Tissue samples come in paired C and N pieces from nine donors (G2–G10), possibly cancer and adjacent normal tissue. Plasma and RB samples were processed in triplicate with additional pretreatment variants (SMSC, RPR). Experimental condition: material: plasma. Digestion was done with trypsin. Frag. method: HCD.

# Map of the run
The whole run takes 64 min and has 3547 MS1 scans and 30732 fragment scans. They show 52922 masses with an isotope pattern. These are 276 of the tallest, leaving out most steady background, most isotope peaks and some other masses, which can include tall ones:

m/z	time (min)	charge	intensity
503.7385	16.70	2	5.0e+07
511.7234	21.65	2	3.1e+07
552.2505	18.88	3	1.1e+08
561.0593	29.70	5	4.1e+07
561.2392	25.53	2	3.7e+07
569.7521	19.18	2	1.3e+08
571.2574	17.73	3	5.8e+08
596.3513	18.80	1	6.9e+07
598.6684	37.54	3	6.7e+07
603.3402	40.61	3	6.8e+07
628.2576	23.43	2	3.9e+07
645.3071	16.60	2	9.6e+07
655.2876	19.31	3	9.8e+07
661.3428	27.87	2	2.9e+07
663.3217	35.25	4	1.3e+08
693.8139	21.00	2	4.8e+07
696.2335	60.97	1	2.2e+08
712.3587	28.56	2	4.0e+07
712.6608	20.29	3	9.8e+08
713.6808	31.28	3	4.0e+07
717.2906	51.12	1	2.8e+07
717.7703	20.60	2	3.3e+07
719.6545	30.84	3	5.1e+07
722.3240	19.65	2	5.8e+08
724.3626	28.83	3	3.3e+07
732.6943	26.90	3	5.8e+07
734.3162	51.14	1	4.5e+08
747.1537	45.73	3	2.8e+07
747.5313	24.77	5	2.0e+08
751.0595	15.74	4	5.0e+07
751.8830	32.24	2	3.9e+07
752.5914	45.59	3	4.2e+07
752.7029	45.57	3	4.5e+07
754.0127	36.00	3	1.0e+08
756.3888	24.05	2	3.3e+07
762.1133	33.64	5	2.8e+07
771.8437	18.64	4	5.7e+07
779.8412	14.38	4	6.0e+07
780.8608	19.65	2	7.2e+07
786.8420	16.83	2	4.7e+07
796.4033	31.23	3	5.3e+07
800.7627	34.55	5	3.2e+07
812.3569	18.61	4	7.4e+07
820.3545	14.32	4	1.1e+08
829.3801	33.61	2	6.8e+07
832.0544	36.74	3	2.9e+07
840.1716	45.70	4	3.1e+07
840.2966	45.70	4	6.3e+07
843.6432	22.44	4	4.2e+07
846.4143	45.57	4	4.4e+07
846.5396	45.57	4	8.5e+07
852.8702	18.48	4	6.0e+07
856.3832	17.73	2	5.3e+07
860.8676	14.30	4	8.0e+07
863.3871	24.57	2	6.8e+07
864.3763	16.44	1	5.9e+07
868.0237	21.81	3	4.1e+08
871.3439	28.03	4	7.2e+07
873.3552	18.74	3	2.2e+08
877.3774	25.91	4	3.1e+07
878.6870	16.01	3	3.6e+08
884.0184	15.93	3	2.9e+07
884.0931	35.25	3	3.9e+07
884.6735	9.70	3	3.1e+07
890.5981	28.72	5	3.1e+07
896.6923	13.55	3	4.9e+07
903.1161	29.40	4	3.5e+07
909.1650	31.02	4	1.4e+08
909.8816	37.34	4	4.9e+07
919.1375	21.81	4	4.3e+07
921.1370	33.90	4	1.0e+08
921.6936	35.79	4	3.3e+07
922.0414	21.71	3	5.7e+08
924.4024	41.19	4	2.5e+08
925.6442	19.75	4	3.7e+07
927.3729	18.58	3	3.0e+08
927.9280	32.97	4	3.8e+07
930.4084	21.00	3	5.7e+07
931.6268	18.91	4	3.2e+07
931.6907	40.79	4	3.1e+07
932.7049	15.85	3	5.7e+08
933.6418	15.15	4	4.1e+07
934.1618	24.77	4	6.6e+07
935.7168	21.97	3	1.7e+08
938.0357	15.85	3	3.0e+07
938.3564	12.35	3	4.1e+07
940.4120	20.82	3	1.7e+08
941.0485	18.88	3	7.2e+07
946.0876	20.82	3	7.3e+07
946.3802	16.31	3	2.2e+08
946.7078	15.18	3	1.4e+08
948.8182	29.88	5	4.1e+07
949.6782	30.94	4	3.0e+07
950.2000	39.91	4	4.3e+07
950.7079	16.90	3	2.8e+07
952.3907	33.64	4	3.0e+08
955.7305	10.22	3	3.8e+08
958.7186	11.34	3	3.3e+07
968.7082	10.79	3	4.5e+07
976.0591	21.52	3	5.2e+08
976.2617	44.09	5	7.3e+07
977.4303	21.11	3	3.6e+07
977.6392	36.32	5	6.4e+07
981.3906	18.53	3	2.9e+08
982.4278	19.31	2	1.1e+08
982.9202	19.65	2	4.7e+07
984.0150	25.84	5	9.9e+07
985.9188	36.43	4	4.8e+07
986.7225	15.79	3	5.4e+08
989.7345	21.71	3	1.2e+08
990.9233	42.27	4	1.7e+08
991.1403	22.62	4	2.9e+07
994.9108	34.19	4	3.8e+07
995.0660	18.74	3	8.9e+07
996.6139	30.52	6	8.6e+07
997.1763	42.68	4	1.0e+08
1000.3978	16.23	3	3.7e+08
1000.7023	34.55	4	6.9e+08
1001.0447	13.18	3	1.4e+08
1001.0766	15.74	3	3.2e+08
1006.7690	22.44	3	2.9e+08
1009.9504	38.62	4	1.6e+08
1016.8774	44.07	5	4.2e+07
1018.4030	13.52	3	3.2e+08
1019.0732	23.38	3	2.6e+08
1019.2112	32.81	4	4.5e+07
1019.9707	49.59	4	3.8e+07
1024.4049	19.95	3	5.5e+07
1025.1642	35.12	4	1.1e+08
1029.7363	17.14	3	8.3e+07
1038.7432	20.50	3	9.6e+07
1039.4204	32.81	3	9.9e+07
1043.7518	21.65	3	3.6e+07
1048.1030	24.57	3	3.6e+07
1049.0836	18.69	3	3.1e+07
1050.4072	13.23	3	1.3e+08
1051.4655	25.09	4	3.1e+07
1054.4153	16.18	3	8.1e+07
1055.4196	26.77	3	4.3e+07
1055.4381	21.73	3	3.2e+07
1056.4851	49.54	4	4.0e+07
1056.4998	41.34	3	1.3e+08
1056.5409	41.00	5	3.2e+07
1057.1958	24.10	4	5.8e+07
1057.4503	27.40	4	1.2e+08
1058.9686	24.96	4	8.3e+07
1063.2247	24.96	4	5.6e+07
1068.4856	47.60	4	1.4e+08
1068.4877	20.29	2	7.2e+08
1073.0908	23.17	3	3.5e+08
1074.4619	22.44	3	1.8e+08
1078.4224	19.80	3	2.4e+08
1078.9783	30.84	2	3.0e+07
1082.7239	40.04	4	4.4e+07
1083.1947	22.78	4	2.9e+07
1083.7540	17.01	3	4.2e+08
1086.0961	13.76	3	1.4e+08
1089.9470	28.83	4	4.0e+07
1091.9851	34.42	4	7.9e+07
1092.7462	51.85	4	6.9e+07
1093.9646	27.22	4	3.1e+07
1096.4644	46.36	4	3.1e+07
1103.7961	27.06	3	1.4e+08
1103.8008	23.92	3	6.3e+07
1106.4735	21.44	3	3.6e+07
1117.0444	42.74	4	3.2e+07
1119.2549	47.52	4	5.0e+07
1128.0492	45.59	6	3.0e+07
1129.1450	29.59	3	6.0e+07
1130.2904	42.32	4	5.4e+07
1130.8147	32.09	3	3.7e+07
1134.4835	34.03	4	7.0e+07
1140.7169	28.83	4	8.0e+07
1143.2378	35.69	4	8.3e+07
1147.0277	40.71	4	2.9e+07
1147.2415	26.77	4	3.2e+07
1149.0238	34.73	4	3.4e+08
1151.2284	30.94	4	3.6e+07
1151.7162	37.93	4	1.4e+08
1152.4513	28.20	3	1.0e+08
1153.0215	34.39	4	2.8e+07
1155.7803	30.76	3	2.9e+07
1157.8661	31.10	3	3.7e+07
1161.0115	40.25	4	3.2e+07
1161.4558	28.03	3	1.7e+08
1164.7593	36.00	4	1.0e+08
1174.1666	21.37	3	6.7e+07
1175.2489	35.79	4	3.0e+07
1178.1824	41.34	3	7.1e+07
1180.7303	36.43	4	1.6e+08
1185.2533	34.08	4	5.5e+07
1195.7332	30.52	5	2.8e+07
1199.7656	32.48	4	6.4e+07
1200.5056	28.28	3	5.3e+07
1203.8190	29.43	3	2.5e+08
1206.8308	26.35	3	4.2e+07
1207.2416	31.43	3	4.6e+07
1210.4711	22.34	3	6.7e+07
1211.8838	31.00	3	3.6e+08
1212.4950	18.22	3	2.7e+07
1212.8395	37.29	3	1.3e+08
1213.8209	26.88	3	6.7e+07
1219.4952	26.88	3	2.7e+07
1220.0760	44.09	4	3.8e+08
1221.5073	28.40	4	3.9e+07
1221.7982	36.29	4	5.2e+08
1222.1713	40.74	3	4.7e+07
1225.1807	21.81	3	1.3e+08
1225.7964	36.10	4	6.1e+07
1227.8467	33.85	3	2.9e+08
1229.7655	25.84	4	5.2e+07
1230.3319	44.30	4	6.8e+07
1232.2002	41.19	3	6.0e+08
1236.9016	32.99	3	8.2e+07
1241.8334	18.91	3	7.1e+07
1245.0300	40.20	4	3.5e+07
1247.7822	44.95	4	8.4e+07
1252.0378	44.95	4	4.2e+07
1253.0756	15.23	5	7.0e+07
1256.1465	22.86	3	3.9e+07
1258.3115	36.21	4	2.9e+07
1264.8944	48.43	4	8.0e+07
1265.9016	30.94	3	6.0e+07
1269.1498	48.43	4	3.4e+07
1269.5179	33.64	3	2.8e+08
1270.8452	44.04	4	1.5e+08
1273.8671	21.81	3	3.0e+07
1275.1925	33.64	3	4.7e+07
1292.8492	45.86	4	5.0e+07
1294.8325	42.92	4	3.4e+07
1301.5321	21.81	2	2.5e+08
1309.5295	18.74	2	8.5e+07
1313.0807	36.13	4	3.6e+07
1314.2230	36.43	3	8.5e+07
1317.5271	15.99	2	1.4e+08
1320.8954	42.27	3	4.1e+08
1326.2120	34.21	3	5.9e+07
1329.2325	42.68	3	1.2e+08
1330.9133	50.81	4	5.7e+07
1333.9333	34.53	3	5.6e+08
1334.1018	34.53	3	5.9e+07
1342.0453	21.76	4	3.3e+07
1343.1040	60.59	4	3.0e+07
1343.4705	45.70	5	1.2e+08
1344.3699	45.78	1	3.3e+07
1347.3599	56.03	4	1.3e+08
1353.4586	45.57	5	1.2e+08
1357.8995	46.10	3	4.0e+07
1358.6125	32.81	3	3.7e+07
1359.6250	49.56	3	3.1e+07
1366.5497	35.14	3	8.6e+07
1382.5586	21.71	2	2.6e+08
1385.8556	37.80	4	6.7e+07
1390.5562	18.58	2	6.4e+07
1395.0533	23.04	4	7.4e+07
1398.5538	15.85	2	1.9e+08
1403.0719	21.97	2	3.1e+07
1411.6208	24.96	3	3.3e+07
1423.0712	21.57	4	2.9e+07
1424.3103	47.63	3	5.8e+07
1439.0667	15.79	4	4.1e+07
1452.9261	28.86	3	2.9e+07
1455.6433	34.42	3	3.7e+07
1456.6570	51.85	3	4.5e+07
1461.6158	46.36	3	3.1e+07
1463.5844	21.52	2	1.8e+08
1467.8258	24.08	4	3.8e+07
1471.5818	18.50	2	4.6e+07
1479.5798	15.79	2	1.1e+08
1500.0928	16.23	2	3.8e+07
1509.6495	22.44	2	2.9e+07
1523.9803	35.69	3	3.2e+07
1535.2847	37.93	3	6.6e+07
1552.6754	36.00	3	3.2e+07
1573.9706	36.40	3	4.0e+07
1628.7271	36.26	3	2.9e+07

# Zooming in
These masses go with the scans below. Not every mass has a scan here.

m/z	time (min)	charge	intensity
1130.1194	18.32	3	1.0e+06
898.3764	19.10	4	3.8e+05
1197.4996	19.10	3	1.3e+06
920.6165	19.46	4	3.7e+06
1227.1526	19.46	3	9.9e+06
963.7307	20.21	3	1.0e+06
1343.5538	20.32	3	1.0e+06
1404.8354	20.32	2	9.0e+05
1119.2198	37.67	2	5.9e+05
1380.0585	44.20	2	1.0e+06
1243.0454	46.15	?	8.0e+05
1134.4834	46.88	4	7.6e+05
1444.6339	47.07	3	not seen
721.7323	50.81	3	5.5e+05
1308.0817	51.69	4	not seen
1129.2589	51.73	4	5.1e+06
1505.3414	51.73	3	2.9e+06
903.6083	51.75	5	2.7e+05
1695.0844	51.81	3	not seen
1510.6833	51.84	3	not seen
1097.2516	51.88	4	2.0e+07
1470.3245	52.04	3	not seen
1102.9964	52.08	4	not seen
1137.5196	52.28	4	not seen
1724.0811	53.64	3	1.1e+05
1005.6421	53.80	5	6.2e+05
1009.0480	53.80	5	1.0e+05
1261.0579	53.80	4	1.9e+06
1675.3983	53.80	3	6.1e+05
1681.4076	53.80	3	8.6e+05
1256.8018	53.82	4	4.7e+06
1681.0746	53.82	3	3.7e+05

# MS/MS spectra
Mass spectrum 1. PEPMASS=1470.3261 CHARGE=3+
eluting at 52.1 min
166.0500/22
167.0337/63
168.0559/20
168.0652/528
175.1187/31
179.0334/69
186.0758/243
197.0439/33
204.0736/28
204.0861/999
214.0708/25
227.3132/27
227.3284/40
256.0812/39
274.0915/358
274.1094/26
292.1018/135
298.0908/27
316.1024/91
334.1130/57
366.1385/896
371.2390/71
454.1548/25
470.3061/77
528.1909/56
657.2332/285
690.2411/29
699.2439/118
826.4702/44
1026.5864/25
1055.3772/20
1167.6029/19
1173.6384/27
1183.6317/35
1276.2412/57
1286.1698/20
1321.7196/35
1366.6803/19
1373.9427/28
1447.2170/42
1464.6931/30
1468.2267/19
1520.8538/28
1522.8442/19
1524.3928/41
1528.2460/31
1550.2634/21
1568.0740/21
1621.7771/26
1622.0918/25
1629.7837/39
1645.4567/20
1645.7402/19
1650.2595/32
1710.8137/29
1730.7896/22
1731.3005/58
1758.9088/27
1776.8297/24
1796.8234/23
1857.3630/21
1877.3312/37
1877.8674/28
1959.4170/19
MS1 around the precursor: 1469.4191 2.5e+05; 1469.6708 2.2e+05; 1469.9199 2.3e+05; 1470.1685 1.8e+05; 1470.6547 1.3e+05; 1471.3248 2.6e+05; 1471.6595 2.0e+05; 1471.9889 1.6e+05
Hits:
1. VSN[Glycan:HexNAc5Hex4NeuAc2]QTLSLFFTVLQDVPVR (prob. 90%)
Fragment assignments: HexNAc-2H2O oxonium at 168.0652, y1 at 175.1187, HexNAc-H2O oxonium at 186.0758, HexNAc oxonium at 204.0861, NeuAc-H2O oxonium at 274.0915, NeuAc oxonium at 292.1018, HexHexNAc oxonium at 366.1385, y3 at 371.2390, y4 at 470.3061, Hex2HexNAc oxonium at 528.1909, HexHexNAcNeuAc oxonium at 657.2332, y7 at 826.4702, y9 at 1026.5864, Y1^2+ at 1183.6317, Y4^2+ at 1447.2170, y13 at 1520.8538, Y5^2+ at 1528.2460

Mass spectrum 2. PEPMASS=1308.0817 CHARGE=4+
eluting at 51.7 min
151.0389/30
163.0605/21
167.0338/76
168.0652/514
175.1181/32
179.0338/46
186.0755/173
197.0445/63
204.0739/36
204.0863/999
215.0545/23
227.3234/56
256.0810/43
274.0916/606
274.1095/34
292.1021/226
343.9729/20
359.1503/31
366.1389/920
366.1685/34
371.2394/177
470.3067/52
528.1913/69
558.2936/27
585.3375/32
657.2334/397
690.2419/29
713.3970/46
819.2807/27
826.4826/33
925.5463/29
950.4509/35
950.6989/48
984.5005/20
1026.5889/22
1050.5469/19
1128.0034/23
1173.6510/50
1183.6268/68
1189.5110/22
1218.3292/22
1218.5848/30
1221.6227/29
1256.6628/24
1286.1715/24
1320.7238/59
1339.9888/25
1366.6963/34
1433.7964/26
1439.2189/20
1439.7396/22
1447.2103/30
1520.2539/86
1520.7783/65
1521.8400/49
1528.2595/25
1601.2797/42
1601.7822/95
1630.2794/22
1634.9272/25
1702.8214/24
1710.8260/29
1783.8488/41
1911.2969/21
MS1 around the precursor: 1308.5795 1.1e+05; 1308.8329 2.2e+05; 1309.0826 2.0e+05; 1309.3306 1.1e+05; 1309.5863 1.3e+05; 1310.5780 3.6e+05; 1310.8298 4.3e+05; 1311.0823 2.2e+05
Hits:
1. VSNQTLSLFFTVLQDVPVR carrying about 3065 Da of N-glycan of unsettled composition, taking the precursor as the M+1 isotope peak (prob. 90%)
Fragment assignments: HexNAc-2H2O oxonium at 168.0652, y1 at 175.1181, HexNAc-H2O oxonium at 186.0755, HexNAc oxonium at 204.0863, NeuAc-H2O oxonium at 274.0916, NeuAc oxonium at 292.1021, HexHexNAc oxonium at 366.1389, y3 at 371.2394, y4 at 470.3067, Hex2HexNAc oxonium at 528.1913, y5 at 585.3375, HexHexNAcNeuAc oxonium at 657.2334, y6 at 713.3970, y7 at 826.4826, y8 at 925.5463, y9 at 1026.5889, y10 at 1173.6510, Y1^2+ at 1183.6268, b11-NH3 at 1221.6227, Y1+Fuc^2+ at 1256.6628, y11 at 1320.7238, y12 at 1433.7964, Y4^2+ at 1447.2103, Y5^2+ at 1528.2595

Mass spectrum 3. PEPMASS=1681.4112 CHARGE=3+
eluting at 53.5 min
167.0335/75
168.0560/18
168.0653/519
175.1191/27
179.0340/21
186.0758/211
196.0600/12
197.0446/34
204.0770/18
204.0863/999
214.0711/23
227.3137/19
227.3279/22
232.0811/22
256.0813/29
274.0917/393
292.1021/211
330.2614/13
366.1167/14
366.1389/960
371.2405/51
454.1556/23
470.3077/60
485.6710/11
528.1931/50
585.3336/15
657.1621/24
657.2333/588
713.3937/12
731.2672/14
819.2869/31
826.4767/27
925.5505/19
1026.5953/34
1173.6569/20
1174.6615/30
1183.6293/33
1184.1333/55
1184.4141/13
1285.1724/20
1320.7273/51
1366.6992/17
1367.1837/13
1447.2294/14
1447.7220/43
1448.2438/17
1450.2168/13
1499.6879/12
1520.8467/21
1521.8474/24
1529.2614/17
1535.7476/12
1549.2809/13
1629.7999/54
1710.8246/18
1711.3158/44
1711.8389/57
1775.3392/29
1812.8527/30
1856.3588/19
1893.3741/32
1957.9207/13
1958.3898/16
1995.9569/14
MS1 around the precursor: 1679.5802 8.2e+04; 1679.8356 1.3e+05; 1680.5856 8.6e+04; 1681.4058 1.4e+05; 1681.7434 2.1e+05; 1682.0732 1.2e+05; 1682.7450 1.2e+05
Hits:
1. VSNQTLSLFFTVLQDVPVR, glycosylated (about 2879 Da of glycan, composition uncertain) (prob. 90%)
Fragment assignments: HexNAc-2H2O oxonium at 168.0653, y1 at 175.1191, HexNAc-H2O oxonium at 186.0758, HexNAc oxonium at 204.0863, NeuAc-H2O oxonium at 274.0917, NeuAc oxonium at 292.1021, HexHexNAc oxonium at 366.1389, y3 at 371.2405, y4 at 470.3077, Hex2HexNAc oxonium at 528.1931, y5 at 585.3336, HexHexNAcNeuAc oxonium at 657.2333, y6 at 713.3937, y7 at 826.4767, y8 at 925.5505, y9 at 1026.5953, y10 at 1173.6569, Y1^2+ at 1183.6293, Y1^2+ M+1 at 1184.1333, Y2^2+ at 1285.1724, y11 at 1320.7273, Y4^2+ at 1447.2294, Y4^2+ M+1 at 1447.7220, y13 at 1520.8467, y13 M+1 at 1521.8474

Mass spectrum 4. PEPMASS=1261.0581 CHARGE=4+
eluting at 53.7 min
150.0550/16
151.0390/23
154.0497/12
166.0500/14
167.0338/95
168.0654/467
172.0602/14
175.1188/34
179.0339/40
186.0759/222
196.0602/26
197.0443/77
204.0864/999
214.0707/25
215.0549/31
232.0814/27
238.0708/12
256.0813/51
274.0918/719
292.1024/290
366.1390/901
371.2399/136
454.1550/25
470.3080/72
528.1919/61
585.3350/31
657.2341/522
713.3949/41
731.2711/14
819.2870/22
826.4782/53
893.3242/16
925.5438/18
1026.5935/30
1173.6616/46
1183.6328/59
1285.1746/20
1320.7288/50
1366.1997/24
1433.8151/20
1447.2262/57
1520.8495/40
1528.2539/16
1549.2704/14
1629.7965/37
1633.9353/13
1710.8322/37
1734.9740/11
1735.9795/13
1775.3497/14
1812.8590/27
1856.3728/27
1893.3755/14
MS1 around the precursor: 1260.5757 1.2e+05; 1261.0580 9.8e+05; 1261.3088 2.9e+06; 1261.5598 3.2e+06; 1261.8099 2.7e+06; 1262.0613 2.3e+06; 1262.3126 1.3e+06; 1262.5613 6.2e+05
Hits:
1. VSNQTLSLFFTVLQDVPVR, glycosylated (about 2878 Da of glycan, composition uncertain) (prob. 90%)
Fragment assignments: HexNAc-2H2O oxonium at 168.0654, y1 at 175.1188, HexNAc-H2O oxonium at 186.0759, HexNAc oxonium at 204.0864, NeuAc-H2O oxonium at 274.0918, NeuAc oxonium at 292.1024, HexHexNAc oxonium at 366.1390, y3 at 371.2399, y4 at 470.3080, Hex2HexNAc oxonium at 528.1919, y5 at 585.3350, HexHexNAcNeuAc oxonium at 657.2341, y6 at 713.3949, y7 at 826.4782, y8 at 925.5438, y9 at 1026.5935, y10 at 1173.6616, Y1^2+ at 1183.6328, Y2^2+ at 1285.1746, y11 at 1320.7288, Y3^2+ at 1366.1997, y12 at 1433.8151, Y4^2+ at 1447.2262, y13 at 1520.8495, Y5^2+ at 1528.2539, y14 at 1633.9353, y15 at 1734.9740, y15 M+1 at 1735.9795

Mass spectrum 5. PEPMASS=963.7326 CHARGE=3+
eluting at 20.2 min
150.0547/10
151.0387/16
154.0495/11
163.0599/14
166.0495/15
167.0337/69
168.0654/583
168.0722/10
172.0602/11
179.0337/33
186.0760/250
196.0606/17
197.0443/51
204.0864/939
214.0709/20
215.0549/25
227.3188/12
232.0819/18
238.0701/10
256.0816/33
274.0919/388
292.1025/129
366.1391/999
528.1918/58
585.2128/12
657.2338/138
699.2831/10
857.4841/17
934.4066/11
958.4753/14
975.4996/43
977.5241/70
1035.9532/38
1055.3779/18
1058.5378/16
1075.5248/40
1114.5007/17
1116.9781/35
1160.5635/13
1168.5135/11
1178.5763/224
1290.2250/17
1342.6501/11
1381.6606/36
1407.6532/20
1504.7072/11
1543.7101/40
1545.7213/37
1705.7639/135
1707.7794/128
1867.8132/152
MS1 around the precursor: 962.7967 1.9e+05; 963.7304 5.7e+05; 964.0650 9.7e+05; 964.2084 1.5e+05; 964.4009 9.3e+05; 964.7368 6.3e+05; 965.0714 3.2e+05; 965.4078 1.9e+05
Hits: not identified

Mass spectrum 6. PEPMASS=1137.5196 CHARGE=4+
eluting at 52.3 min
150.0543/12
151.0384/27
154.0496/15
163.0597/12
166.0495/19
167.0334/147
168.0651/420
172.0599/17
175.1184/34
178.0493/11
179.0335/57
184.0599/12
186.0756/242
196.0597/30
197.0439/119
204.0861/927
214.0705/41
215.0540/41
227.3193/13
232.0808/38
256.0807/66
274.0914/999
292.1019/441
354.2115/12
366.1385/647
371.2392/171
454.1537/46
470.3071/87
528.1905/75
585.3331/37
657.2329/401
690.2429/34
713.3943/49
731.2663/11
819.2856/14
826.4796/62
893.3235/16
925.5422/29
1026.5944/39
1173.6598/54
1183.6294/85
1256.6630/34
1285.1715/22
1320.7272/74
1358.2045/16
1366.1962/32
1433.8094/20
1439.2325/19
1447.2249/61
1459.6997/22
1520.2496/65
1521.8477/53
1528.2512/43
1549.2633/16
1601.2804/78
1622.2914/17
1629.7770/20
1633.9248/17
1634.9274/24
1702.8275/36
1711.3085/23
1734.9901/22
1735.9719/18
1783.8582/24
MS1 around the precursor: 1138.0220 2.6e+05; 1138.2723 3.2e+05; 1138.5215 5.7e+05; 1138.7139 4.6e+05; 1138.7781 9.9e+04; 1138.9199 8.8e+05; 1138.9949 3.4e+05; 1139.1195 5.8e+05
Hits:
1. VSNQTLSLFFTVLQDVPVR carrying about 2384 Da of N-glycan of unsettled composition (prob. 90%)
Fragment assignments: HexNAc-2H2O oxonium at 168.0651, y1 at 175.1184, HexNAc-H2O oxonium at 186.0756, HexNAc oxonium at 204.0861, NeuAc-H2O oxonium at 274.0914, NeuAc oxonium at 292.1019, y3-NH3 at 354.2115, HexHexNAc oxonium at 366.1385, y3 at 371.2392, y4 at 470.3071, Hex2HexNAc oxonium at 528.1905, y5 at 585.3331, HexHexNAcNeuAc oxonium at 657.2329, y6 at 713.3943, y7 at 826.4796, y8 at 925.5422, y9 at 1026.5944, y10 at 1173.6598, Y1^2+ at 1183.6294, Y1+Fuc^2+ at 1256.6630, Y2^2+ at 1285.1715, y11 at 1320.7272, Y2+Fuc^2+ at 1358.2045, Y3^2+ at 1366.1962, y12 at 1433.8094, Y4^2+ at 1447.2249, Y5^2+ at 1528.2512, y14 at 1633.9248, y14 M+1 at 1634.9274

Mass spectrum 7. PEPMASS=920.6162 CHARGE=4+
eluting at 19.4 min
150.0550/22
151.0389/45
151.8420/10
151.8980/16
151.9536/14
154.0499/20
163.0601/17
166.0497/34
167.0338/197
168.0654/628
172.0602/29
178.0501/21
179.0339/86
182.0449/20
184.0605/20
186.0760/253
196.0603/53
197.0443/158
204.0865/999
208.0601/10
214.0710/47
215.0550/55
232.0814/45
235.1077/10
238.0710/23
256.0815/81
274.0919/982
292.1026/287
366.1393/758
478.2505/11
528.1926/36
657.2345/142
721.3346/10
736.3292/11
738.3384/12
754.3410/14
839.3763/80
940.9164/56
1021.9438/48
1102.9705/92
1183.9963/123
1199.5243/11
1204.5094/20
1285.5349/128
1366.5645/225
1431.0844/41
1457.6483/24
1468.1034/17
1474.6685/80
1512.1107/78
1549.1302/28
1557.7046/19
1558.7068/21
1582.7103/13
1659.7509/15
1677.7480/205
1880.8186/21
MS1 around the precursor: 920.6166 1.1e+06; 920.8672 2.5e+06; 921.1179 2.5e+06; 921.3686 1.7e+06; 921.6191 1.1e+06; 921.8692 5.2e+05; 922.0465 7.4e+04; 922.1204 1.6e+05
Hits:
1. YAEDKFN[Glycan:HexNAc4Hex5NeuAc2]ETTEK (prob. 90%)
Fragment assignments: HexNAc-2H2O oxonium at 168.0654, HexNAc-H2O oxonium at 186.0760, HexNAc oxonium at 204.0865, b2 at 235.1077, NeuAc-H2O oxonium at 274.0919, NeuAc oxonium at 292.1026, HexHexNAc oxonium at 366.1393, y4 at 478.2505, Hex2HexNAc oxonium at 528.1926, HexHexNAcNeuAc oxonium at 657.2345, y6 at 721.3346, b6-H2O at 736.3292, b6 at 754.3410, Y1^2+ at 839.3763, Y2^2+ at 940.9164, Y3^2+ at 1021.9438, Y4^2+ at 1102.9705, Y5^2+ at 1183.9963, b10 at 1199.5243, Y0 at 1474.6685, Y1 at 1677.7480, Y2 at 1880.8186

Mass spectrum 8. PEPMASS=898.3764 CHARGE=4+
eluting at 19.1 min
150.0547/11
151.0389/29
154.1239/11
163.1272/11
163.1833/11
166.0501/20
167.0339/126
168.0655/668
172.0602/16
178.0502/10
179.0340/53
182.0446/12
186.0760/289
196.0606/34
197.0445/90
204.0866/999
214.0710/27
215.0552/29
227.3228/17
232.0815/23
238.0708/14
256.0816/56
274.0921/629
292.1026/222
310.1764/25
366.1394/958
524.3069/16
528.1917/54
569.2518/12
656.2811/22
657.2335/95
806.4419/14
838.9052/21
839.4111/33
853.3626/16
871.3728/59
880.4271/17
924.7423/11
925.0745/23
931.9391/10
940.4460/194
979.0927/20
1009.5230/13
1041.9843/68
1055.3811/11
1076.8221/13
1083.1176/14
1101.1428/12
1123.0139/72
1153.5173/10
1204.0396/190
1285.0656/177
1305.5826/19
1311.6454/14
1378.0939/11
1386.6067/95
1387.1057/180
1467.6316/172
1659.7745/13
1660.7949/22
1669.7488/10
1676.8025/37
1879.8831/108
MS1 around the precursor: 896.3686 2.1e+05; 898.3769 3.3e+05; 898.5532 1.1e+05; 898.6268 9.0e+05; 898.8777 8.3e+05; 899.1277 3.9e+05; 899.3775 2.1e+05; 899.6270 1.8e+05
Hits:
1. VTAC[Carbamidomethyl]HSSQPN[Glycan:HexNAc4Hex5NeuAc1]ATLYK (prob. 90%)
Fragment assignments: HexNAc-2H2O oxonium at 168.0655, HexNAc-H2O oxonium at 186.0760, HexNAc oxonium at 204.0866, NeuAc-H2O oxonium at 274.0921, NeuAc oxonium at 292.1026, y2 at 310.1764, HexHexNAc oxonium at 366.1394, y4 at 524.3069, Hex2HexNAc oxonium at 528.1917, b5 at 569.2518, b6 at 656.2811, HexHexNAcNeuAc oxonium at 657.2335, y7 at 806.4419, Y0^2+ at 838.9052, Y0^2+ M+1 at 839.4111, b8-H2O at 853.3626, b8 at 871.3728, Y1^2+ at 940.4460, Y2^2+ at 1041.9843, Y3^2+ at 1123.0139, b11 at 1153.5173, Y4^2+ at 1204.0396, Y5^2+ at 1285.0656, Y0 at 1676.8025, Y1 at 1879.8831

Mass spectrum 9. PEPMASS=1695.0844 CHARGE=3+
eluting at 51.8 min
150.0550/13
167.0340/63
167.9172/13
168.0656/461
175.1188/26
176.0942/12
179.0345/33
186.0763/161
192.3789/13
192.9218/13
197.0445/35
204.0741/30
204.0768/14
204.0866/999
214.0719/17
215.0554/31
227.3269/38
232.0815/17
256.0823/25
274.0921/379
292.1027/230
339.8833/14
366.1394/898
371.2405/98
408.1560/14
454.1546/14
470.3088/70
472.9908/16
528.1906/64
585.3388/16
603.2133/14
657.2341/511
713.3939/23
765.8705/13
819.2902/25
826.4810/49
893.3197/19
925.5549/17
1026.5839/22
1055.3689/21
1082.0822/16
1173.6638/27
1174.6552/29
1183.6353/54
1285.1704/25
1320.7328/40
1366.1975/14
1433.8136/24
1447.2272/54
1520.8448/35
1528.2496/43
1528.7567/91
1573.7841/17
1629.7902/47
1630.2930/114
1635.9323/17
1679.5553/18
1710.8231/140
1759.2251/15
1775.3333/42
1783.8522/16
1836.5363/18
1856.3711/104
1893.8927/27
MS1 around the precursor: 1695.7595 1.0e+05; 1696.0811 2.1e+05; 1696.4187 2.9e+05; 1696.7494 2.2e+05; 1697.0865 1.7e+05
Hits:
1. VSNQTLSLFFTVLQDVPVR plus an N-glycan near 2920 Da; its composition is open (prob. 90%)
Fragment assignments: HexNAc-2H2O oxonium at 168.0656, y1 at 175.1188, HexNAc-H2O oxonium at 186.0763, HexNAc oxonium at 204.0866, NeuAc-H2O oxonium at 274.0921, NeuAc oxonium at 292.1027, HexHexNAc oxonium at 366.1394, y3 at 371.2405, y4 at 470.3088, Hex2HexNAc oxonium at 528.1906, y5 at 585.3388, HexHexNAcNeuAc oxonium at 657.2341, y6 at 713.3939, y7 at 826.4810, y8 at 925.5549, y9 at 1026.5839, y10 at 1173.6638, Y1^2+ at 1183.6353, Y2^2+ at 1285.1704, y11 at 1320.7328, Y3^2+ at 1366.1975, y12 at 1433.8136, Y4^2+ at 1447.2272, y13 at 1520.8448, Y5^2+ at 1528.2496, Y5^2+ M+1 at 1528.7567

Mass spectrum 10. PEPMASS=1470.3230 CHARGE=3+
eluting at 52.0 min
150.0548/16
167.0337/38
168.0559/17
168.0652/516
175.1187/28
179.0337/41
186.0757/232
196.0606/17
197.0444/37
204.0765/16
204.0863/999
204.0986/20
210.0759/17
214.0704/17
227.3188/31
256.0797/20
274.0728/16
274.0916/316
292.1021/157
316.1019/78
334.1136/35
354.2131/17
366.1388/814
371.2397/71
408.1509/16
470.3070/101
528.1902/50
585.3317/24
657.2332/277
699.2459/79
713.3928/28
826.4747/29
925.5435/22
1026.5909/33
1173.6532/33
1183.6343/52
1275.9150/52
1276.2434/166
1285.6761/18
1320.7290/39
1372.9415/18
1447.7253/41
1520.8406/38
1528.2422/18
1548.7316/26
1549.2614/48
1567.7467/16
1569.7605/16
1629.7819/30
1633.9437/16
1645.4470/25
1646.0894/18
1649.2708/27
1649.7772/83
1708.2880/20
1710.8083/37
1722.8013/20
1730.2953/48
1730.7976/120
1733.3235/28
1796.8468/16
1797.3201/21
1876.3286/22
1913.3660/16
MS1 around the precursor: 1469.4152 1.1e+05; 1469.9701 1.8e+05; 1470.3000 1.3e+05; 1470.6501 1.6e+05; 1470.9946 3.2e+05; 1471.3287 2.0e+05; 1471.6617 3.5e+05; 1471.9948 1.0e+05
Hits:
1. VSN[Glycan:HexNAc5Hex4NeuAc2]QTLSLFFTVLQDVPVR (prob. 90%)
Fragment assignments: HexNAc-2H2O oxonium at 168.0652, y1 at 175.1187, HexNAc-H2O oxonium at 186.0757, HexNAc oxonium at 204.0863, NeuAc-H2O oxonium at 274.0916, NeuAc oxonium at 292.1021, y3-NH3 at 354.2131, HexHexNAc oxonium at 366.1388, y3 at 371.2397, y4 at 470.3070, Hex2HexNAc oxonium at 528.1902, y5 at 585.3317, HexHexNAcNeuAc oxonium at 657.2332, y6 at 713.3928, y7 at 826.4747, y8 at 925.5435, y9 at 1026.5909, y10 at 1173.6532, Y1^2+ at 1183.6343, y11 at 1320.7290, y13 at 1520.8406, Y5^2+ at 1528.2422

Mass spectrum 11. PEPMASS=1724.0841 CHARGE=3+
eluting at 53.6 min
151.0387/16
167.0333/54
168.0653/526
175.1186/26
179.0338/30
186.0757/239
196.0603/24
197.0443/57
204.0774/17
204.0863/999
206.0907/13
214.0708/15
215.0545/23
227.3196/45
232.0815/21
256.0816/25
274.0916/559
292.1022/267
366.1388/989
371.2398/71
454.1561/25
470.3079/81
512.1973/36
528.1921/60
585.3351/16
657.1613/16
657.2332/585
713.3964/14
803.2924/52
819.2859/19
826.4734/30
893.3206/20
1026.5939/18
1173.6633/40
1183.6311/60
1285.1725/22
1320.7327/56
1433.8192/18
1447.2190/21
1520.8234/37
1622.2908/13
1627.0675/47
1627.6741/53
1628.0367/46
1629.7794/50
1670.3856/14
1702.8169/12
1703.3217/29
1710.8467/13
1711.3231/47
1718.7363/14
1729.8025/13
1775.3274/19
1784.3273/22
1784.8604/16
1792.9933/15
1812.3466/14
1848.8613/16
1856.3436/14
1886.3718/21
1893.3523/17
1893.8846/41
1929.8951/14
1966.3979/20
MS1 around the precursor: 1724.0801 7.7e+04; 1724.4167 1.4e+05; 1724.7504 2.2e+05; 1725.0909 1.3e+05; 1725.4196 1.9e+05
Hits:
1. VSN[Glycan:HexNAc5Hex6Fuc1NeuAc3]QTLSLFFTVLQDVPVR (prob. 90%)
Fragment assignments: HexNAc-2H2O oxonium at 168.0653, y1 at 175.1186, HexNAc-H2O oxonium at 186.0757, HexNAc oxonium at 204.0863, NeuAc-H2O oxonium at 274.0916, NeuAc oxonium at 292.1022, HexHexNAc oxonium at 366.1388, y3 at 371.2398, y4 at 470.3079, HexHexNAcFuc oxonium at 512.1973, Hex2HexNAc oxonium at 528.1921, y5 at 585.3351, HexHexNAcNeuAc oxonium at 657.2332, y6 at 713.3964, y7 at 826.4734, y9 at 1026.5939, y10 at 1173.6633, Y1^2+ at 1183.6311, Y2^2+ at 1285.1725, y11 at 1320.7327, y12 at 1433.8192, Y4^2+ at 1447.2190

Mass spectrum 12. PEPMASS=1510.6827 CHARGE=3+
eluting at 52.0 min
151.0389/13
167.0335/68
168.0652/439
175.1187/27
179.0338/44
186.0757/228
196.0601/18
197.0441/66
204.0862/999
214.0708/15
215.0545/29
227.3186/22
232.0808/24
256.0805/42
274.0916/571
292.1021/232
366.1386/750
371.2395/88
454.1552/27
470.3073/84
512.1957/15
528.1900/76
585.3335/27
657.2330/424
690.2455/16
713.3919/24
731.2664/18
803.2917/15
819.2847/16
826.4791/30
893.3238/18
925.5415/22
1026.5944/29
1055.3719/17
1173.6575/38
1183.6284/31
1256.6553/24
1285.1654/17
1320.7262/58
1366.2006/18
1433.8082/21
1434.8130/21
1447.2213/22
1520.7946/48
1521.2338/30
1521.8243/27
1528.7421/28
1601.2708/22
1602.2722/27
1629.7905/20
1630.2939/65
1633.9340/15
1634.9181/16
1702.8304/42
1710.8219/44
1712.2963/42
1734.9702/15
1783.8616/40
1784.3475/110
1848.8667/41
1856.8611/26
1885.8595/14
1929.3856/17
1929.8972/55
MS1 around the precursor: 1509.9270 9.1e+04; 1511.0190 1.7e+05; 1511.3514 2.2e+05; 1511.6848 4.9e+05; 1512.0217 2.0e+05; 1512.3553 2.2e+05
Hits:
1. VSNQTLSLFFTVLQDVPVR plus an N-glycan near 2367 Da; its composition is open (prob. 90%)
Fragment assignments: HexNAc-2H2O oxonium at 168.0652, y1 at 175.1187, HexNAc-H2O oxonium at 186.0757, HexNAc oxonium at 204.0862, NeuAc-H2O oxonium at 274.0916, NeuAc oxonium at 292.1021, HexHexNAc oxonium at 366.1386, y3 at 371.2395, y4 at 470.3073, Hex2HexNAc oxonium at 528.1900, y5 at 585.3335, HexHexNAcNeuAc oxonium at 657.2330, y6 at 713.3919, y7 at 826.4791, y8 at 925.5415, y9 at 1026.5944, y10 at 1173.6575, Y1^2+ at 1183.6284, Y2^2+ at 1285.1654, y11 at 1320.7262, Y3^2+ at 1366.2006, y12 at 1433.8082, y12 M+1 at 1434.8130, Y4^2+ at 1447.2213, y14 at 1633.9340, y15 at 1734.9702

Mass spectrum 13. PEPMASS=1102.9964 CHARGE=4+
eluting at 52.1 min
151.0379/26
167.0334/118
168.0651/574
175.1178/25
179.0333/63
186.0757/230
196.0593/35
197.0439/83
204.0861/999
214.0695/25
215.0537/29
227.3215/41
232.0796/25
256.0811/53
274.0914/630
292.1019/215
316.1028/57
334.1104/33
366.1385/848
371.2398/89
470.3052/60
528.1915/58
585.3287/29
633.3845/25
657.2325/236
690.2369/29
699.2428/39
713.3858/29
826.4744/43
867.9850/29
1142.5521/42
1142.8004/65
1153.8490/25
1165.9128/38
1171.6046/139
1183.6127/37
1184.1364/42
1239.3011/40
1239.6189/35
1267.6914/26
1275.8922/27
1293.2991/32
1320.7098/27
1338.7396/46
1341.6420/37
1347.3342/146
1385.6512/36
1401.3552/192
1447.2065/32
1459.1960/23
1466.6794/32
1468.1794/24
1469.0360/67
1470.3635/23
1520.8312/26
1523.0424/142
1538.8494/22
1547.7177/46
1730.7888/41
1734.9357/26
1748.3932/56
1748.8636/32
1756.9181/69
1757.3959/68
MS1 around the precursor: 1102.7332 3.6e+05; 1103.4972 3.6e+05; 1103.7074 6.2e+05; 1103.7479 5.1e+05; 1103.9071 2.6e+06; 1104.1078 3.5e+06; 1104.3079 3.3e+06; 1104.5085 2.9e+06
Hits:
1. VSN[Glycan:HexNAc5Hex4NeuAc2]QTLSLFFTVLQDVPVR (prob. 90%)
Fragment assignments: HexNAc-2H2O oxonium at 168.0651, y1 at 175.1178, HexNAc-H2O oxonium at 186.0757, HexNAc oxonium at 204.0861, NeuAc-H2O oxonium at 274.0914, NeuAc oxonium at 292.1019, HexHexNAc oxonium at 366.1385, y3 at 371.2398, y4 at 470.3052, Hex2HexNAc oxonium at 528.1915, y5 at 585.3287, HexHexNAcNeuAc oxonium at 657.2325, y6 at 713.3858, y7 at 826.4744, y15^2+ at 867.9850, Y1^2+ at 1183.6127, y11 at 1320.7098, Y4^2+ at 1447.2065, y13 at 1520.8312

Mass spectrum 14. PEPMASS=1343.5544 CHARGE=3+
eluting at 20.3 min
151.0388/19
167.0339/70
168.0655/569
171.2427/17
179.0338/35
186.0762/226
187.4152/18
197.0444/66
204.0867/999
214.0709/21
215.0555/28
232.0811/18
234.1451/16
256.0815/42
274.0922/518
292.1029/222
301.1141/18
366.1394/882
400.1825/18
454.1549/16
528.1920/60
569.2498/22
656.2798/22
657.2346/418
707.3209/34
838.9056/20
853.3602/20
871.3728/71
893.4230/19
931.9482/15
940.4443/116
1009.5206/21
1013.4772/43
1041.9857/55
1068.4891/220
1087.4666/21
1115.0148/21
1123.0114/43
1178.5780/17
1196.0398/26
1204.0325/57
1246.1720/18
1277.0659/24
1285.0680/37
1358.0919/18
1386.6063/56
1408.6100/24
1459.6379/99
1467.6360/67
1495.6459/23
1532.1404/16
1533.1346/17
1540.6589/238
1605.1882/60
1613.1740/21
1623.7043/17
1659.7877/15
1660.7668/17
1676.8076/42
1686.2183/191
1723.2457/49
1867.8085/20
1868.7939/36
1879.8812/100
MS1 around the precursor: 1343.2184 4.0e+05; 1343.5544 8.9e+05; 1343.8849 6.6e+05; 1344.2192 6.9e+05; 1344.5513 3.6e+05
Hits:
1. VTAC[Carbamidomethyl]HSSQPN[Glycan:HexNAc4Hex5Fuc1NeuAc2]ATLYK at M+1 (prob. 90%)
Fragment assignments: HexNAc-2H2O oxonium at 168.0655, HexNAc-H2O oxonium at 186.0762, HexNAc oxonium at 204.0867, NeuAc-H2O oxonium at 274.0922, NeuAc oxonium at 292.1029, HexHexNAc oxonium at 366.1394, int(SSQP) at 400.1825, Hex2HexNAc oxonium at 528.1920, b5 at 569.2498, b6 at 656.2798, HexHexNAcNeuAc oxonium at 657.2346, Y0^2+ at 838.9056, b8-H2O at 853.3602, b8 at 871.3728, Y1^2+ at 940.4443, Y1+Fuc^2+ at 1013.4772, Y2^2+ at 1041.9857, Y2+Fuc^2+ at 1115.0148, Y3^2+ at 1123.0114, Y4^2+ at 1204.0325, Y5^2+ at 1285.0680, y13-NH3 at 1459.6379, Y0 at 1676.8076, Y1 at 1879.8812

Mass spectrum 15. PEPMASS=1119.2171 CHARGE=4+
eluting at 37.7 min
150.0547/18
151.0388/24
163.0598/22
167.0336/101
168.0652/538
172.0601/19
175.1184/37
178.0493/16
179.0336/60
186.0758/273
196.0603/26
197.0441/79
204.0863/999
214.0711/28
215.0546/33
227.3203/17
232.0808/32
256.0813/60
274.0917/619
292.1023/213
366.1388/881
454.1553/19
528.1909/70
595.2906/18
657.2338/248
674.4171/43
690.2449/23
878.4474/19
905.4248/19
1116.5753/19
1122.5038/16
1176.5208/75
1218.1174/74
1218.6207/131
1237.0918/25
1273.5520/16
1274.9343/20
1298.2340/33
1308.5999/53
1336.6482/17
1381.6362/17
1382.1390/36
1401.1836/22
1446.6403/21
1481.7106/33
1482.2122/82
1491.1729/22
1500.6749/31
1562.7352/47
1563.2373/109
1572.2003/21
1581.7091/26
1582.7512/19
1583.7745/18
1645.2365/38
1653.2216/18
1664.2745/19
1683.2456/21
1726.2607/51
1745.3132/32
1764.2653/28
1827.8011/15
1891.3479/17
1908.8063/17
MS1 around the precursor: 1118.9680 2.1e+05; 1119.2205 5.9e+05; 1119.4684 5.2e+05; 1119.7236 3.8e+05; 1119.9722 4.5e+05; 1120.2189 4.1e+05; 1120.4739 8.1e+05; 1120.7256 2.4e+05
Hits: no confident match

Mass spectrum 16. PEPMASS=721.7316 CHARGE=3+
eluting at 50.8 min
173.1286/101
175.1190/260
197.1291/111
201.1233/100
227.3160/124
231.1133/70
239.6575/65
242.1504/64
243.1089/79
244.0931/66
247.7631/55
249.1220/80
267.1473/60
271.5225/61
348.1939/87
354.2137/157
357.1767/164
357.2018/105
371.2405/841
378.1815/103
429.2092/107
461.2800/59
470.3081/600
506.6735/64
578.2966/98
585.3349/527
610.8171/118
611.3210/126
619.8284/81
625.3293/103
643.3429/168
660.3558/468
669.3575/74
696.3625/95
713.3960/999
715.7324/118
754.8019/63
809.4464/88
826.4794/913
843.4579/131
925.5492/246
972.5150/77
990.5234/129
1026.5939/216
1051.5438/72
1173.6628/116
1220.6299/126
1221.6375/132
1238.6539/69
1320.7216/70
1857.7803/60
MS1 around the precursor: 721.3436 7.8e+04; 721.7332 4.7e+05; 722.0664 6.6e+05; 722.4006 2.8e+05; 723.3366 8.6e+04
Hits:
1. VSNQTLSLFFTVLQDVPVR (prob. 99%)
Fragment assignments: int(LS-CO) at 173.1286, y1 at 175.1190, int(VP) at 197.1291, int(LS) at 201.1233, int(FT-H2O) at 231.1133, int(LQ) at 242.1504, int(NQ) at 243.1089, int(QD) at 244.0931, int(FT) at 249.1220, y6-H2O^2+ at 348.1939, y3-NH3 at 354.2137, int(LQD) at 357.1767, y6^2+ at 357.2018, y3 at 371.2405, b4 at 429.2092, y4 at 470.3081, y5 at 585.3349, b6-H2O at 625.3293, b6 at 643.3429, y6-NH3 at 696.3625, y6 at 713.3960, prec-H2O^3+ at 715.7324, y7-NH3 at 809.4464, y7 at 826.4794, b8 at 843.4579, y8 at 925.5492, b9-H2O at 972.5150, b9 at 990.5234, y9 at 1026.5939, y10 at 1173.6628, b11-H2O at 1220.6299, b11-H2O M+1 at 1221.6375, b11 at 1238.6539, y11 at 1320.7216

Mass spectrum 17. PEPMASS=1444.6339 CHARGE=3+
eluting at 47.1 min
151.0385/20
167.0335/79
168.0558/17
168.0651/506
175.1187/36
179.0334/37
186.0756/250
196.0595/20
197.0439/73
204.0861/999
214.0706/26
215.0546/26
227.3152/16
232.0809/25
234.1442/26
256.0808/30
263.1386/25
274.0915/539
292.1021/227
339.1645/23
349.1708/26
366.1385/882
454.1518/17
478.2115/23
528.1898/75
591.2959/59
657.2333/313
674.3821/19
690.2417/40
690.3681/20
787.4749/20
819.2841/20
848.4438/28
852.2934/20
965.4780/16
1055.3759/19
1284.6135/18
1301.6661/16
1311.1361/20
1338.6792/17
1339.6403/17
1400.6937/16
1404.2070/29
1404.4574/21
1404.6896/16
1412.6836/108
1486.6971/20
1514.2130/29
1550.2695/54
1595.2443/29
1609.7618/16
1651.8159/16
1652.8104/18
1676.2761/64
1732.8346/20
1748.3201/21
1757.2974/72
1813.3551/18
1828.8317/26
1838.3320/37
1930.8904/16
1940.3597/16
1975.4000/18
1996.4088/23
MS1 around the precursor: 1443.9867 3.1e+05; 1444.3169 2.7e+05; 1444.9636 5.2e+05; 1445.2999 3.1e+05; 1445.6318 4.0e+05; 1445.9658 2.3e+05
Hits:
1. VYLQGLIDC[Carbamidomethyl]YLFGNSSTVLEDSK plus an N-glycan near 1711 Da; its composition is open (prob. 90%)
Fragment assignments: HexNAc-2H2O oxonium at 168.0651, HexNAc-H2O oxonium at 186.0756, HexNAc oxonium at 204.0861, y2 at 234.1442, b2 at 263.1386, NeuAc-H2O oxonium at 274.0915, NeuAc oxonium at 292.1021, y3 at 349.1708, HexHexNAc oxonium at 366.1385, y4 at 478.2115, Hex2HexNAc oxonium at 528.1898, y5 at 591.2959, HexHexNAcNeuAc oxonium at 657.2333, b6 at 674.3821, y6 at 690.3681, b7 at 787.4749, y9 at 965.4780, Y0^2+ at 1311.1361, b11 at 1338.6792, Y1^2+ at 1412.6836, Y2^2+ at 1514.2130, Y3^2+ at 1595.2443, Y4^2+ at 1676.2761, Y5^2+ at 1757.2974, y17-NH3 at 1930.8904

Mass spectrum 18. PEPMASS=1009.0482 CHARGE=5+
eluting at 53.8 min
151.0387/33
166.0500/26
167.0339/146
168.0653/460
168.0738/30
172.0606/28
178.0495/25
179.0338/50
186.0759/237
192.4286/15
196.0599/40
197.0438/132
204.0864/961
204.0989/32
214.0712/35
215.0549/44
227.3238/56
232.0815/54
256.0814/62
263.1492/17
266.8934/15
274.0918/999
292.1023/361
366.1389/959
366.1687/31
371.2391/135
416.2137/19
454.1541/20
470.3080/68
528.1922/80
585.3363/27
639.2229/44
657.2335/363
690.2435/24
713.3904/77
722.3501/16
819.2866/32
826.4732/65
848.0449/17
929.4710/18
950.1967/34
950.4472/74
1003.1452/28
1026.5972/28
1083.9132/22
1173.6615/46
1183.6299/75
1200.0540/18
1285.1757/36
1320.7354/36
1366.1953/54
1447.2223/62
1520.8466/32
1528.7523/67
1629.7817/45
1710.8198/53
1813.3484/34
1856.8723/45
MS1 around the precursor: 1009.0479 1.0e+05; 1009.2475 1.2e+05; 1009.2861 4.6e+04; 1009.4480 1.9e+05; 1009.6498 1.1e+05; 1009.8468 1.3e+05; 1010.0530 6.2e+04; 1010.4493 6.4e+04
Hits:
1. VSNQTLSLFFTVLQDVPVR plus an N-glycan near 2878 Da; its composition is open (prob. 90%)
Fragment assignments: HexNAc-2H2O oxonium at 168.0653, HexNAc-H2O oxonium at 186.0759, HexNAc oxonium at 204.0864, NeuAc-H2O oxonium at 274.0918, NeuAc oxonium at 292.1023, HexHexNAc oxonium at 366.1389, y3 at 371.2391, y4 at 470.3080, Hex2HexNAc oxonium at 528.1922, y5 at 585.3363, HexHexNAcNeuAc oxonium at 657.2335, y6 at 713.3904, y7 at 826.4732, y9 at 1026.5972, y10 at 1173.6615, Y1^2+ at 1183.6299, Y2^2+ at 1285.1757, y11 at 1320.7354, Y3^2+ at 1366.1953, Y4^2+ at 1447.2223, y13 at 1520.8466

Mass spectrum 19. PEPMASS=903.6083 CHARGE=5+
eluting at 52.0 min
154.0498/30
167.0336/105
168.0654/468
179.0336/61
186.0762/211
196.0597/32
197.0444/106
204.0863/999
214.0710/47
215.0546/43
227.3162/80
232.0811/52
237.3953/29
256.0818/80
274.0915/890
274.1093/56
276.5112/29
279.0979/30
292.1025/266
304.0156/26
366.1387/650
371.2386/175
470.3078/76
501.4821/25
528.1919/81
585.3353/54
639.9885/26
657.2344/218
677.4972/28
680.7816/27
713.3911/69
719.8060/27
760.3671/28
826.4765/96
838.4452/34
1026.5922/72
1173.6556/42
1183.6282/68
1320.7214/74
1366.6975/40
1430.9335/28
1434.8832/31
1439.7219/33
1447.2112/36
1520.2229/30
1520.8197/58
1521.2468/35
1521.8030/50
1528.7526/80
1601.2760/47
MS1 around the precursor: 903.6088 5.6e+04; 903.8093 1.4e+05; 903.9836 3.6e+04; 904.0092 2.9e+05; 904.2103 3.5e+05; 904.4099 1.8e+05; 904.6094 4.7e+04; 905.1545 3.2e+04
Hits:
1. VSNQTLSLFFTVLQDVPVR with an N-glycan of about 2351 Da, composition not settled (prob. 90%)
Fragment assignments: HexNAc-2H2O oxonium at 168.0654, HexNAc-H2O oxonium at 186.0762, HexNAc oxonium at 204.0863, HexHexNAc oxonium at 366.1387, y3 at 371.2386, y4 at 470.3078, Hex2HexNAc oxonium at 528.1919, y5 at 585.3353, y6 at 713.3911, y7 at 826.4765, y9 at 1026.5922, y10 at 1173.6556, Y1^2+ at 1183.6282, y11 at 1320.7214, Y4^2+ at 1447.2112

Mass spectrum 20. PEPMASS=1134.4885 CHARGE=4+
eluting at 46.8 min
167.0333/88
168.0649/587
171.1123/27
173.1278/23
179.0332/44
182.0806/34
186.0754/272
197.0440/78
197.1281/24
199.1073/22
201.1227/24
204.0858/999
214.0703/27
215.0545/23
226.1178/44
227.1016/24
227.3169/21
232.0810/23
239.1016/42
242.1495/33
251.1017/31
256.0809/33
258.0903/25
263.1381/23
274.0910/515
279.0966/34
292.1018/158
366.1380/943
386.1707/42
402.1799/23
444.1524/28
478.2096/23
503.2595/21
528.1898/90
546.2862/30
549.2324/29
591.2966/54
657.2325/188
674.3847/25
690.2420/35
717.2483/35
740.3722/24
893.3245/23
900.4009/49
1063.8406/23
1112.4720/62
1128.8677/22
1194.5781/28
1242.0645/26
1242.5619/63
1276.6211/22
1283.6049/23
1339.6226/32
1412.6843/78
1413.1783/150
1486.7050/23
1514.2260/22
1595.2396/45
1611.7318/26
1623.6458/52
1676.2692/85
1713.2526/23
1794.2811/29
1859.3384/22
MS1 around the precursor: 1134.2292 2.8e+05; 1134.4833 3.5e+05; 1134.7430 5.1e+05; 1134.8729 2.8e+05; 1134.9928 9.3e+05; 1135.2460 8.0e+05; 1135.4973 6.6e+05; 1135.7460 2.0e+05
Hits:
1. VYLQGLIDC[Carbamidomethyl]YLFGN[Glycan:HexNAc4Hex5NeuAc1]SSTVLEDSK (prob. 90%)
Fragment assignments: HexNAc-2H2O oxonium at 168.0649, int(GL) at 171.1123, int(TV-CO) at 173.1278, HexNAc-H2O oxonium at 186.0754, int(TV) at 201.1227, HexNAc oxonium at 204.0858, int(LQ) at 242.1495, b2 at 263.1381, NeuAc-H2O oxonium at 274.0910, NeuAc oxonium at 292.1018, HexHexNAc oxonium at 366.1380, y4 at 478.2096, Hex2HexNAc oxonium at 528.1898, y5 at 591.2966, HexHexNAcNeuAc oxonium at 657.2325, b6 at 674.3847, Y3^3+ at 1063.8406, y12 at 1283.6049, Y1^2+ at 1412.6843, Y1^2+ M+1 at 1413.1783, Y2^2+ at 1514.2260, Y3^2+ at 1595.2396, Y4^2+ at 1676.2692

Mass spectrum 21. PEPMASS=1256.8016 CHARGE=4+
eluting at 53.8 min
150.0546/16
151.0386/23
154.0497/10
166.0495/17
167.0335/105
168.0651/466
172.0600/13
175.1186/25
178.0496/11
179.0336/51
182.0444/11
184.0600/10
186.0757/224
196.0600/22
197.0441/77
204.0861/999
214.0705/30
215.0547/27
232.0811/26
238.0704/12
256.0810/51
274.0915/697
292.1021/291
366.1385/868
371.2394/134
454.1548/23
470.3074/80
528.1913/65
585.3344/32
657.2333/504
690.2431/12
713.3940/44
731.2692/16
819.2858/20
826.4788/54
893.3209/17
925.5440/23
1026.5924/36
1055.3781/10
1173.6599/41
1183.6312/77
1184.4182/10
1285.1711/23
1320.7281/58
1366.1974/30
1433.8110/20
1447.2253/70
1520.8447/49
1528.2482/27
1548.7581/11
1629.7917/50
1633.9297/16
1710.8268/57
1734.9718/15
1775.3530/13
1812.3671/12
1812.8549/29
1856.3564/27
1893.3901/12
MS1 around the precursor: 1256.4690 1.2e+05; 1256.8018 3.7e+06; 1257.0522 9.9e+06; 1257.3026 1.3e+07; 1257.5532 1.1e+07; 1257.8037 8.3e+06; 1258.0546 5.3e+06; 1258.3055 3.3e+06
Hits:
1. VSN[Glycan:HexNAc5Hex6NeuAc3]QTLSLFFTVLQDVPVR (prob. 90%)
Fragment assignments: HexNAc-2H2O oxonium at 168.0651, y1 at 175.1186, HexNAc-H2O oxonium at 186.0757, HexNAc oxonium at 204.0861, NeuAc-H2O oxonium at 274.0915, NeuAc oxonium at 292.1021, HexHexNAc oxonium at 366.1385, y3 at 371.2394, y4 at 470.3074, Hex2HexNAc oxonium at 528.1913, y5 at 585.3344, HexHexNAcNeuAc oxonium at 657.2333, y6 at 713.3940, y7 at 826.4788, y8 at 925.5440, y9 at 1026.5924, y10 at 1173.6599, Y1^2+ at 1183.6312, Y2^2+ at 1285.1711, y11 at 1320.7281, Y3^2+ at 1366.1974, y12 at 1433.8110, Y4^2+ at 1447.2253, y13 at 1520.8447, Y5^2+ at 1528.2482, y14 at 1633.9297, y15 at 1734.9718

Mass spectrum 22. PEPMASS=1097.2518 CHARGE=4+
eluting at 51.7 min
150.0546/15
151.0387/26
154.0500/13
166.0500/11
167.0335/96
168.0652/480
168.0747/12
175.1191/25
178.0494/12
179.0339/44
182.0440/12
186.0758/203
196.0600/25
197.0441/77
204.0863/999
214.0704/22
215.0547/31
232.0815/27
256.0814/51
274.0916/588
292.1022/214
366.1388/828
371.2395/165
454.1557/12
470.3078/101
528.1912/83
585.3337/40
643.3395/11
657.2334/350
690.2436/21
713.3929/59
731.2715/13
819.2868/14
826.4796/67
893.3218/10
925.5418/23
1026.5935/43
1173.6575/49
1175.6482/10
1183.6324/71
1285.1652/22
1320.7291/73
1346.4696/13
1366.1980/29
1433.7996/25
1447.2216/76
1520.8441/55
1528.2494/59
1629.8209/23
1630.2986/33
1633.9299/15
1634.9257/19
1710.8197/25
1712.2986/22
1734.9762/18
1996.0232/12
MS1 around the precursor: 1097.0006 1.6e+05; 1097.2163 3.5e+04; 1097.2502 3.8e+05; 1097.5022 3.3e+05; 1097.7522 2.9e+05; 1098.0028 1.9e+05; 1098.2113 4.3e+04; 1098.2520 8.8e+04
Hits:
1. VSNQTLSLFFTVLQDVPVR, glycosylated (about 2223 Da of glycan, composition uncertain) (prob. 90%)
Fragment assignments: HexNAc-2H2O oxonium at 168.0652, y1 at 175.1191, HexNAc-H2O oxonium at 186.0758, HexNAc oxonium at 204.0863, HexHexNAc oxonium at 366.1388, y3 at 371.2395, y4 at 470.3078, Hex2HexNAc oxonium at 528.1912, y5 at 585.3337, b6 at 643.3395, y6 at 713.3929, y7 at 826.4796, y8 at 925.5418, y9 at 1026.5935, y10 at 1173.6575, Y1^2+ at 1183.6324, Y2^2+ at 1285.1652, y11 at 1320.7291, Y3^2+ at 1366.1980, Y4^2+ at 1447.2216, y13 at 1520.8441, Y5^2+ at 1528.2494, y14 at 1633.9299, y14 M+1 at 1634.9257, y15 at 1734.9762

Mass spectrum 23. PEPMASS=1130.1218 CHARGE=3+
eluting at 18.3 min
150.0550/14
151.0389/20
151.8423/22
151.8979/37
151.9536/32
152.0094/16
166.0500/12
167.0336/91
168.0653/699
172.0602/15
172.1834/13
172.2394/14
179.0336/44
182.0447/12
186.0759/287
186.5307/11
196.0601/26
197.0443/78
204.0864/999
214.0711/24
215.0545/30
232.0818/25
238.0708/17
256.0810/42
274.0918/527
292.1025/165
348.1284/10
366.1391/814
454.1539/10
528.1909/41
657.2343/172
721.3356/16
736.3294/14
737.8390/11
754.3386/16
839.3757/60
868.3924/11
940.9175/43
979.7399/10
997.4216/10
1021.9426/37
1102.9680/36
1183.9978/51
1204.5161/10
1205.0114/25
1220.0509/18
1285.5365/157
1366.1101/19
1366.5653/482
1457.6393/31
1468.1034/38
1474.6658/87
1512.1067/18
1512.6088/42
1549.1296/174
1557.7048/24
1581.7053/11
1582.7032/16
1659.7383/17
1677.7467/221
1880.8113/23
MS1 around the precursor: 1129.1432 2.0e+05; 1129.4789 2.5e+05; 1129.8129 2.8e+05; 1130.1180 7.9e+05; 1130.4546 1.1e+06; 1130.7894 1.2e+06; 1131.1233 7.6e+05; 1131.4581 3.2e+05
Hits:
1. YAEDKFN[Glycan:HexNAc4Hex5NeuAc1]ETTEK (prob. 90%)
Fragment assignments: HexNAc-2H2O oxonium at 168.0653, HexNAc-H2O oxonium at 186.0759, HexNAc oxonium at 204.0864, NeuAc-H2O oxonium at 274.0918, NeuAc oxonium at 292.1025, HexHexNAc oxonium at 366.1391, Hex2HexNAc oxonium at 528.1909, HexHexNAcNeuAc oxonium at 657.2343, y6 at 721.3356, b6-H2O at 736.3294, Y0^2+ at 737.8390, b6 at 754.3386, Y1^2+ at 839.3757, b7 at 868.3924, Y2^2+ at 940.9175, b8 at 997.4216, Y3^2+ at 1021.9426, Y4^2+ at 1102.9680, Y5^2+ at 1183.9978, Y0 at 1474.6658, Y1 at 1677.7467, Y2 at 1880.8113

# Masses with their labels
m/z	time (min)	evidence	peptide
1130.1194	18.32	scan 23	YAEDKFN[Glycan:HexNAc4Hex5NeuAc1]ETTEK
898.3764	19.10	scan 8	VTAC[Carbamidomethyl]HSSQPN[Glycan:HexNAc4Hex5NeuAc1]ATLYK
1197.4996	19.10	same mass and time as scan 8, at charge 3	VTAC[Carbamidomethyl]HSSQPN[Glycan:HexNAc4Hex5NeuAc1]ATLYK
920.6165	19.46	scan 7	YAEDKFN[Glycan:HexNAc4Hex5NeuAc2]ETTEK
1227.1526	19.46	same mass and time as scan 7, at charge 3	YAEDKFN[Glycan:HexNAc4Hex5NeuAc2]ETTEK
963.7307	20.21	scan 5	unlabelled
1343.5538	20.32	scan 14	VTAC[Carbamidomethyl]HSSQPN[Glycan:HexNAc4Hex5Fuc1NeuAc2]ATLYK at M+1
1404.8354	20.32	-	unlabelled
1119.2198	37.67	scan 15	unlabelled
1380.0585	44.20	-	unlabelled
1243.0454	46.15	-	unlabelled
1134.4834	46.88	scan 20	VYLQGLIDC[Carbamidomethyl]YLFGN[Glycan:HexNAc4Hex5NeuAc1]SSTVLEDSK
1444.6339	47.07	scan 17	VYLQGLIDC[Carbamidomethyl]YLFGNSSTVLEDSK carrying about 1711 Da of N-glycan of unsettled composition
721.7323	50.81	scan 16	VSNQTLSLFFTVLQDVPVR
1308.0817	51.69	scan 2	VSNQTLSLFFTVLQDVPVR plus an N-glycan near 3065 Da; its composition is open, taking the precursor as the M+1 isotope peak
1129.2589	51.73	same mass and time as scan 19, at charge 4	VSNQTLSLFFTVLQDVPVR, glycosylated (about 2351 Da of glycan, composition uncertain)
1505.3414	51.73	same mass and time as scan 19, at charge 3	VSNQTLSLFFTVLQDVPVR with an N-glycan of about 2351 Da, composition not settled
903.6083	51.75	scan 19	VSNQTLSLFFTVLQDVPVR with an N-glycan of about 2351 Da, composition not settled
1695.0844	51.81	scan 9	VSNQTLSLFFTVLQDVPVR plus an N-glycan near 2920 Da; its composition is open
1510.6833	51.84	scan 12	VSNQTLSLFFTVLQDVPVR, glycosylated (about 2367 Da of glycan, composition uncertain)
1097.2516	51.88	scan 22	VSNQTLSLFFTVLQDVPVR with an N-glycan of about 2223 Da, composition not settled
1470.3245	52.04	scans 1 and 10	VSN[Glycan:HexNAc5Hex4NeuAc2]QTLSLFFTVLQDVPVR
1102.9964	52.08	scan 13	VSN[Glycan:HexNAc5Hex4NeuAc2]QTLSLFFTVLQDVPVR
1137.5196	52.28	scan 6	VSNQTLSLFFTVLQDVPVR carrying about 2384 Da of N-glycan of unsettled composition
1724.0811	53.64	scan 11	VSN[Glycan:HexNAc5Hex6Fuc1NeuAc3]QTLSLFFTVLQDVPVR
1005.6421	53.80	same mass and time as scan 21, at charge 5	VSN[Glycan:HexNAc5Hex6NeuAc3]QTLSLFFTVLQDVPVR
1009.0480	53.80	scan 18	VSNQTLSLFFTVLQDVPVR plus an N-glycan near 2878 Da; its composition is open
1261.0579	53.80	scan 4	VSNQTLSLFFTVLQDVPVR, glycosylated (about 2878 Da of glycan, composition uncertain)
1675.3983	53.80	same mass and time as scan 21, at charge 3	VSN[Glycan:HexNAc5Hex6NeuAc3]QTLSLFFTVLQDVPVR
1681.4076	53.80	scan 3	VSNQTLSLFFTVLQDVPVR plus an N-glycan near 2879 Da; its composition is open
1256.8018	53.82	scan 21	VSN[Glycan:HexNAc5Hex6NeuAc3]QTLSLFFTVLQDVPVR
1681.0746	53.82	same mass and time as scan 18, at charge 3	VSNQTLSLFFTVLQDVPVR, glycosylated (about 2878 Da of glycan, composition uncertain)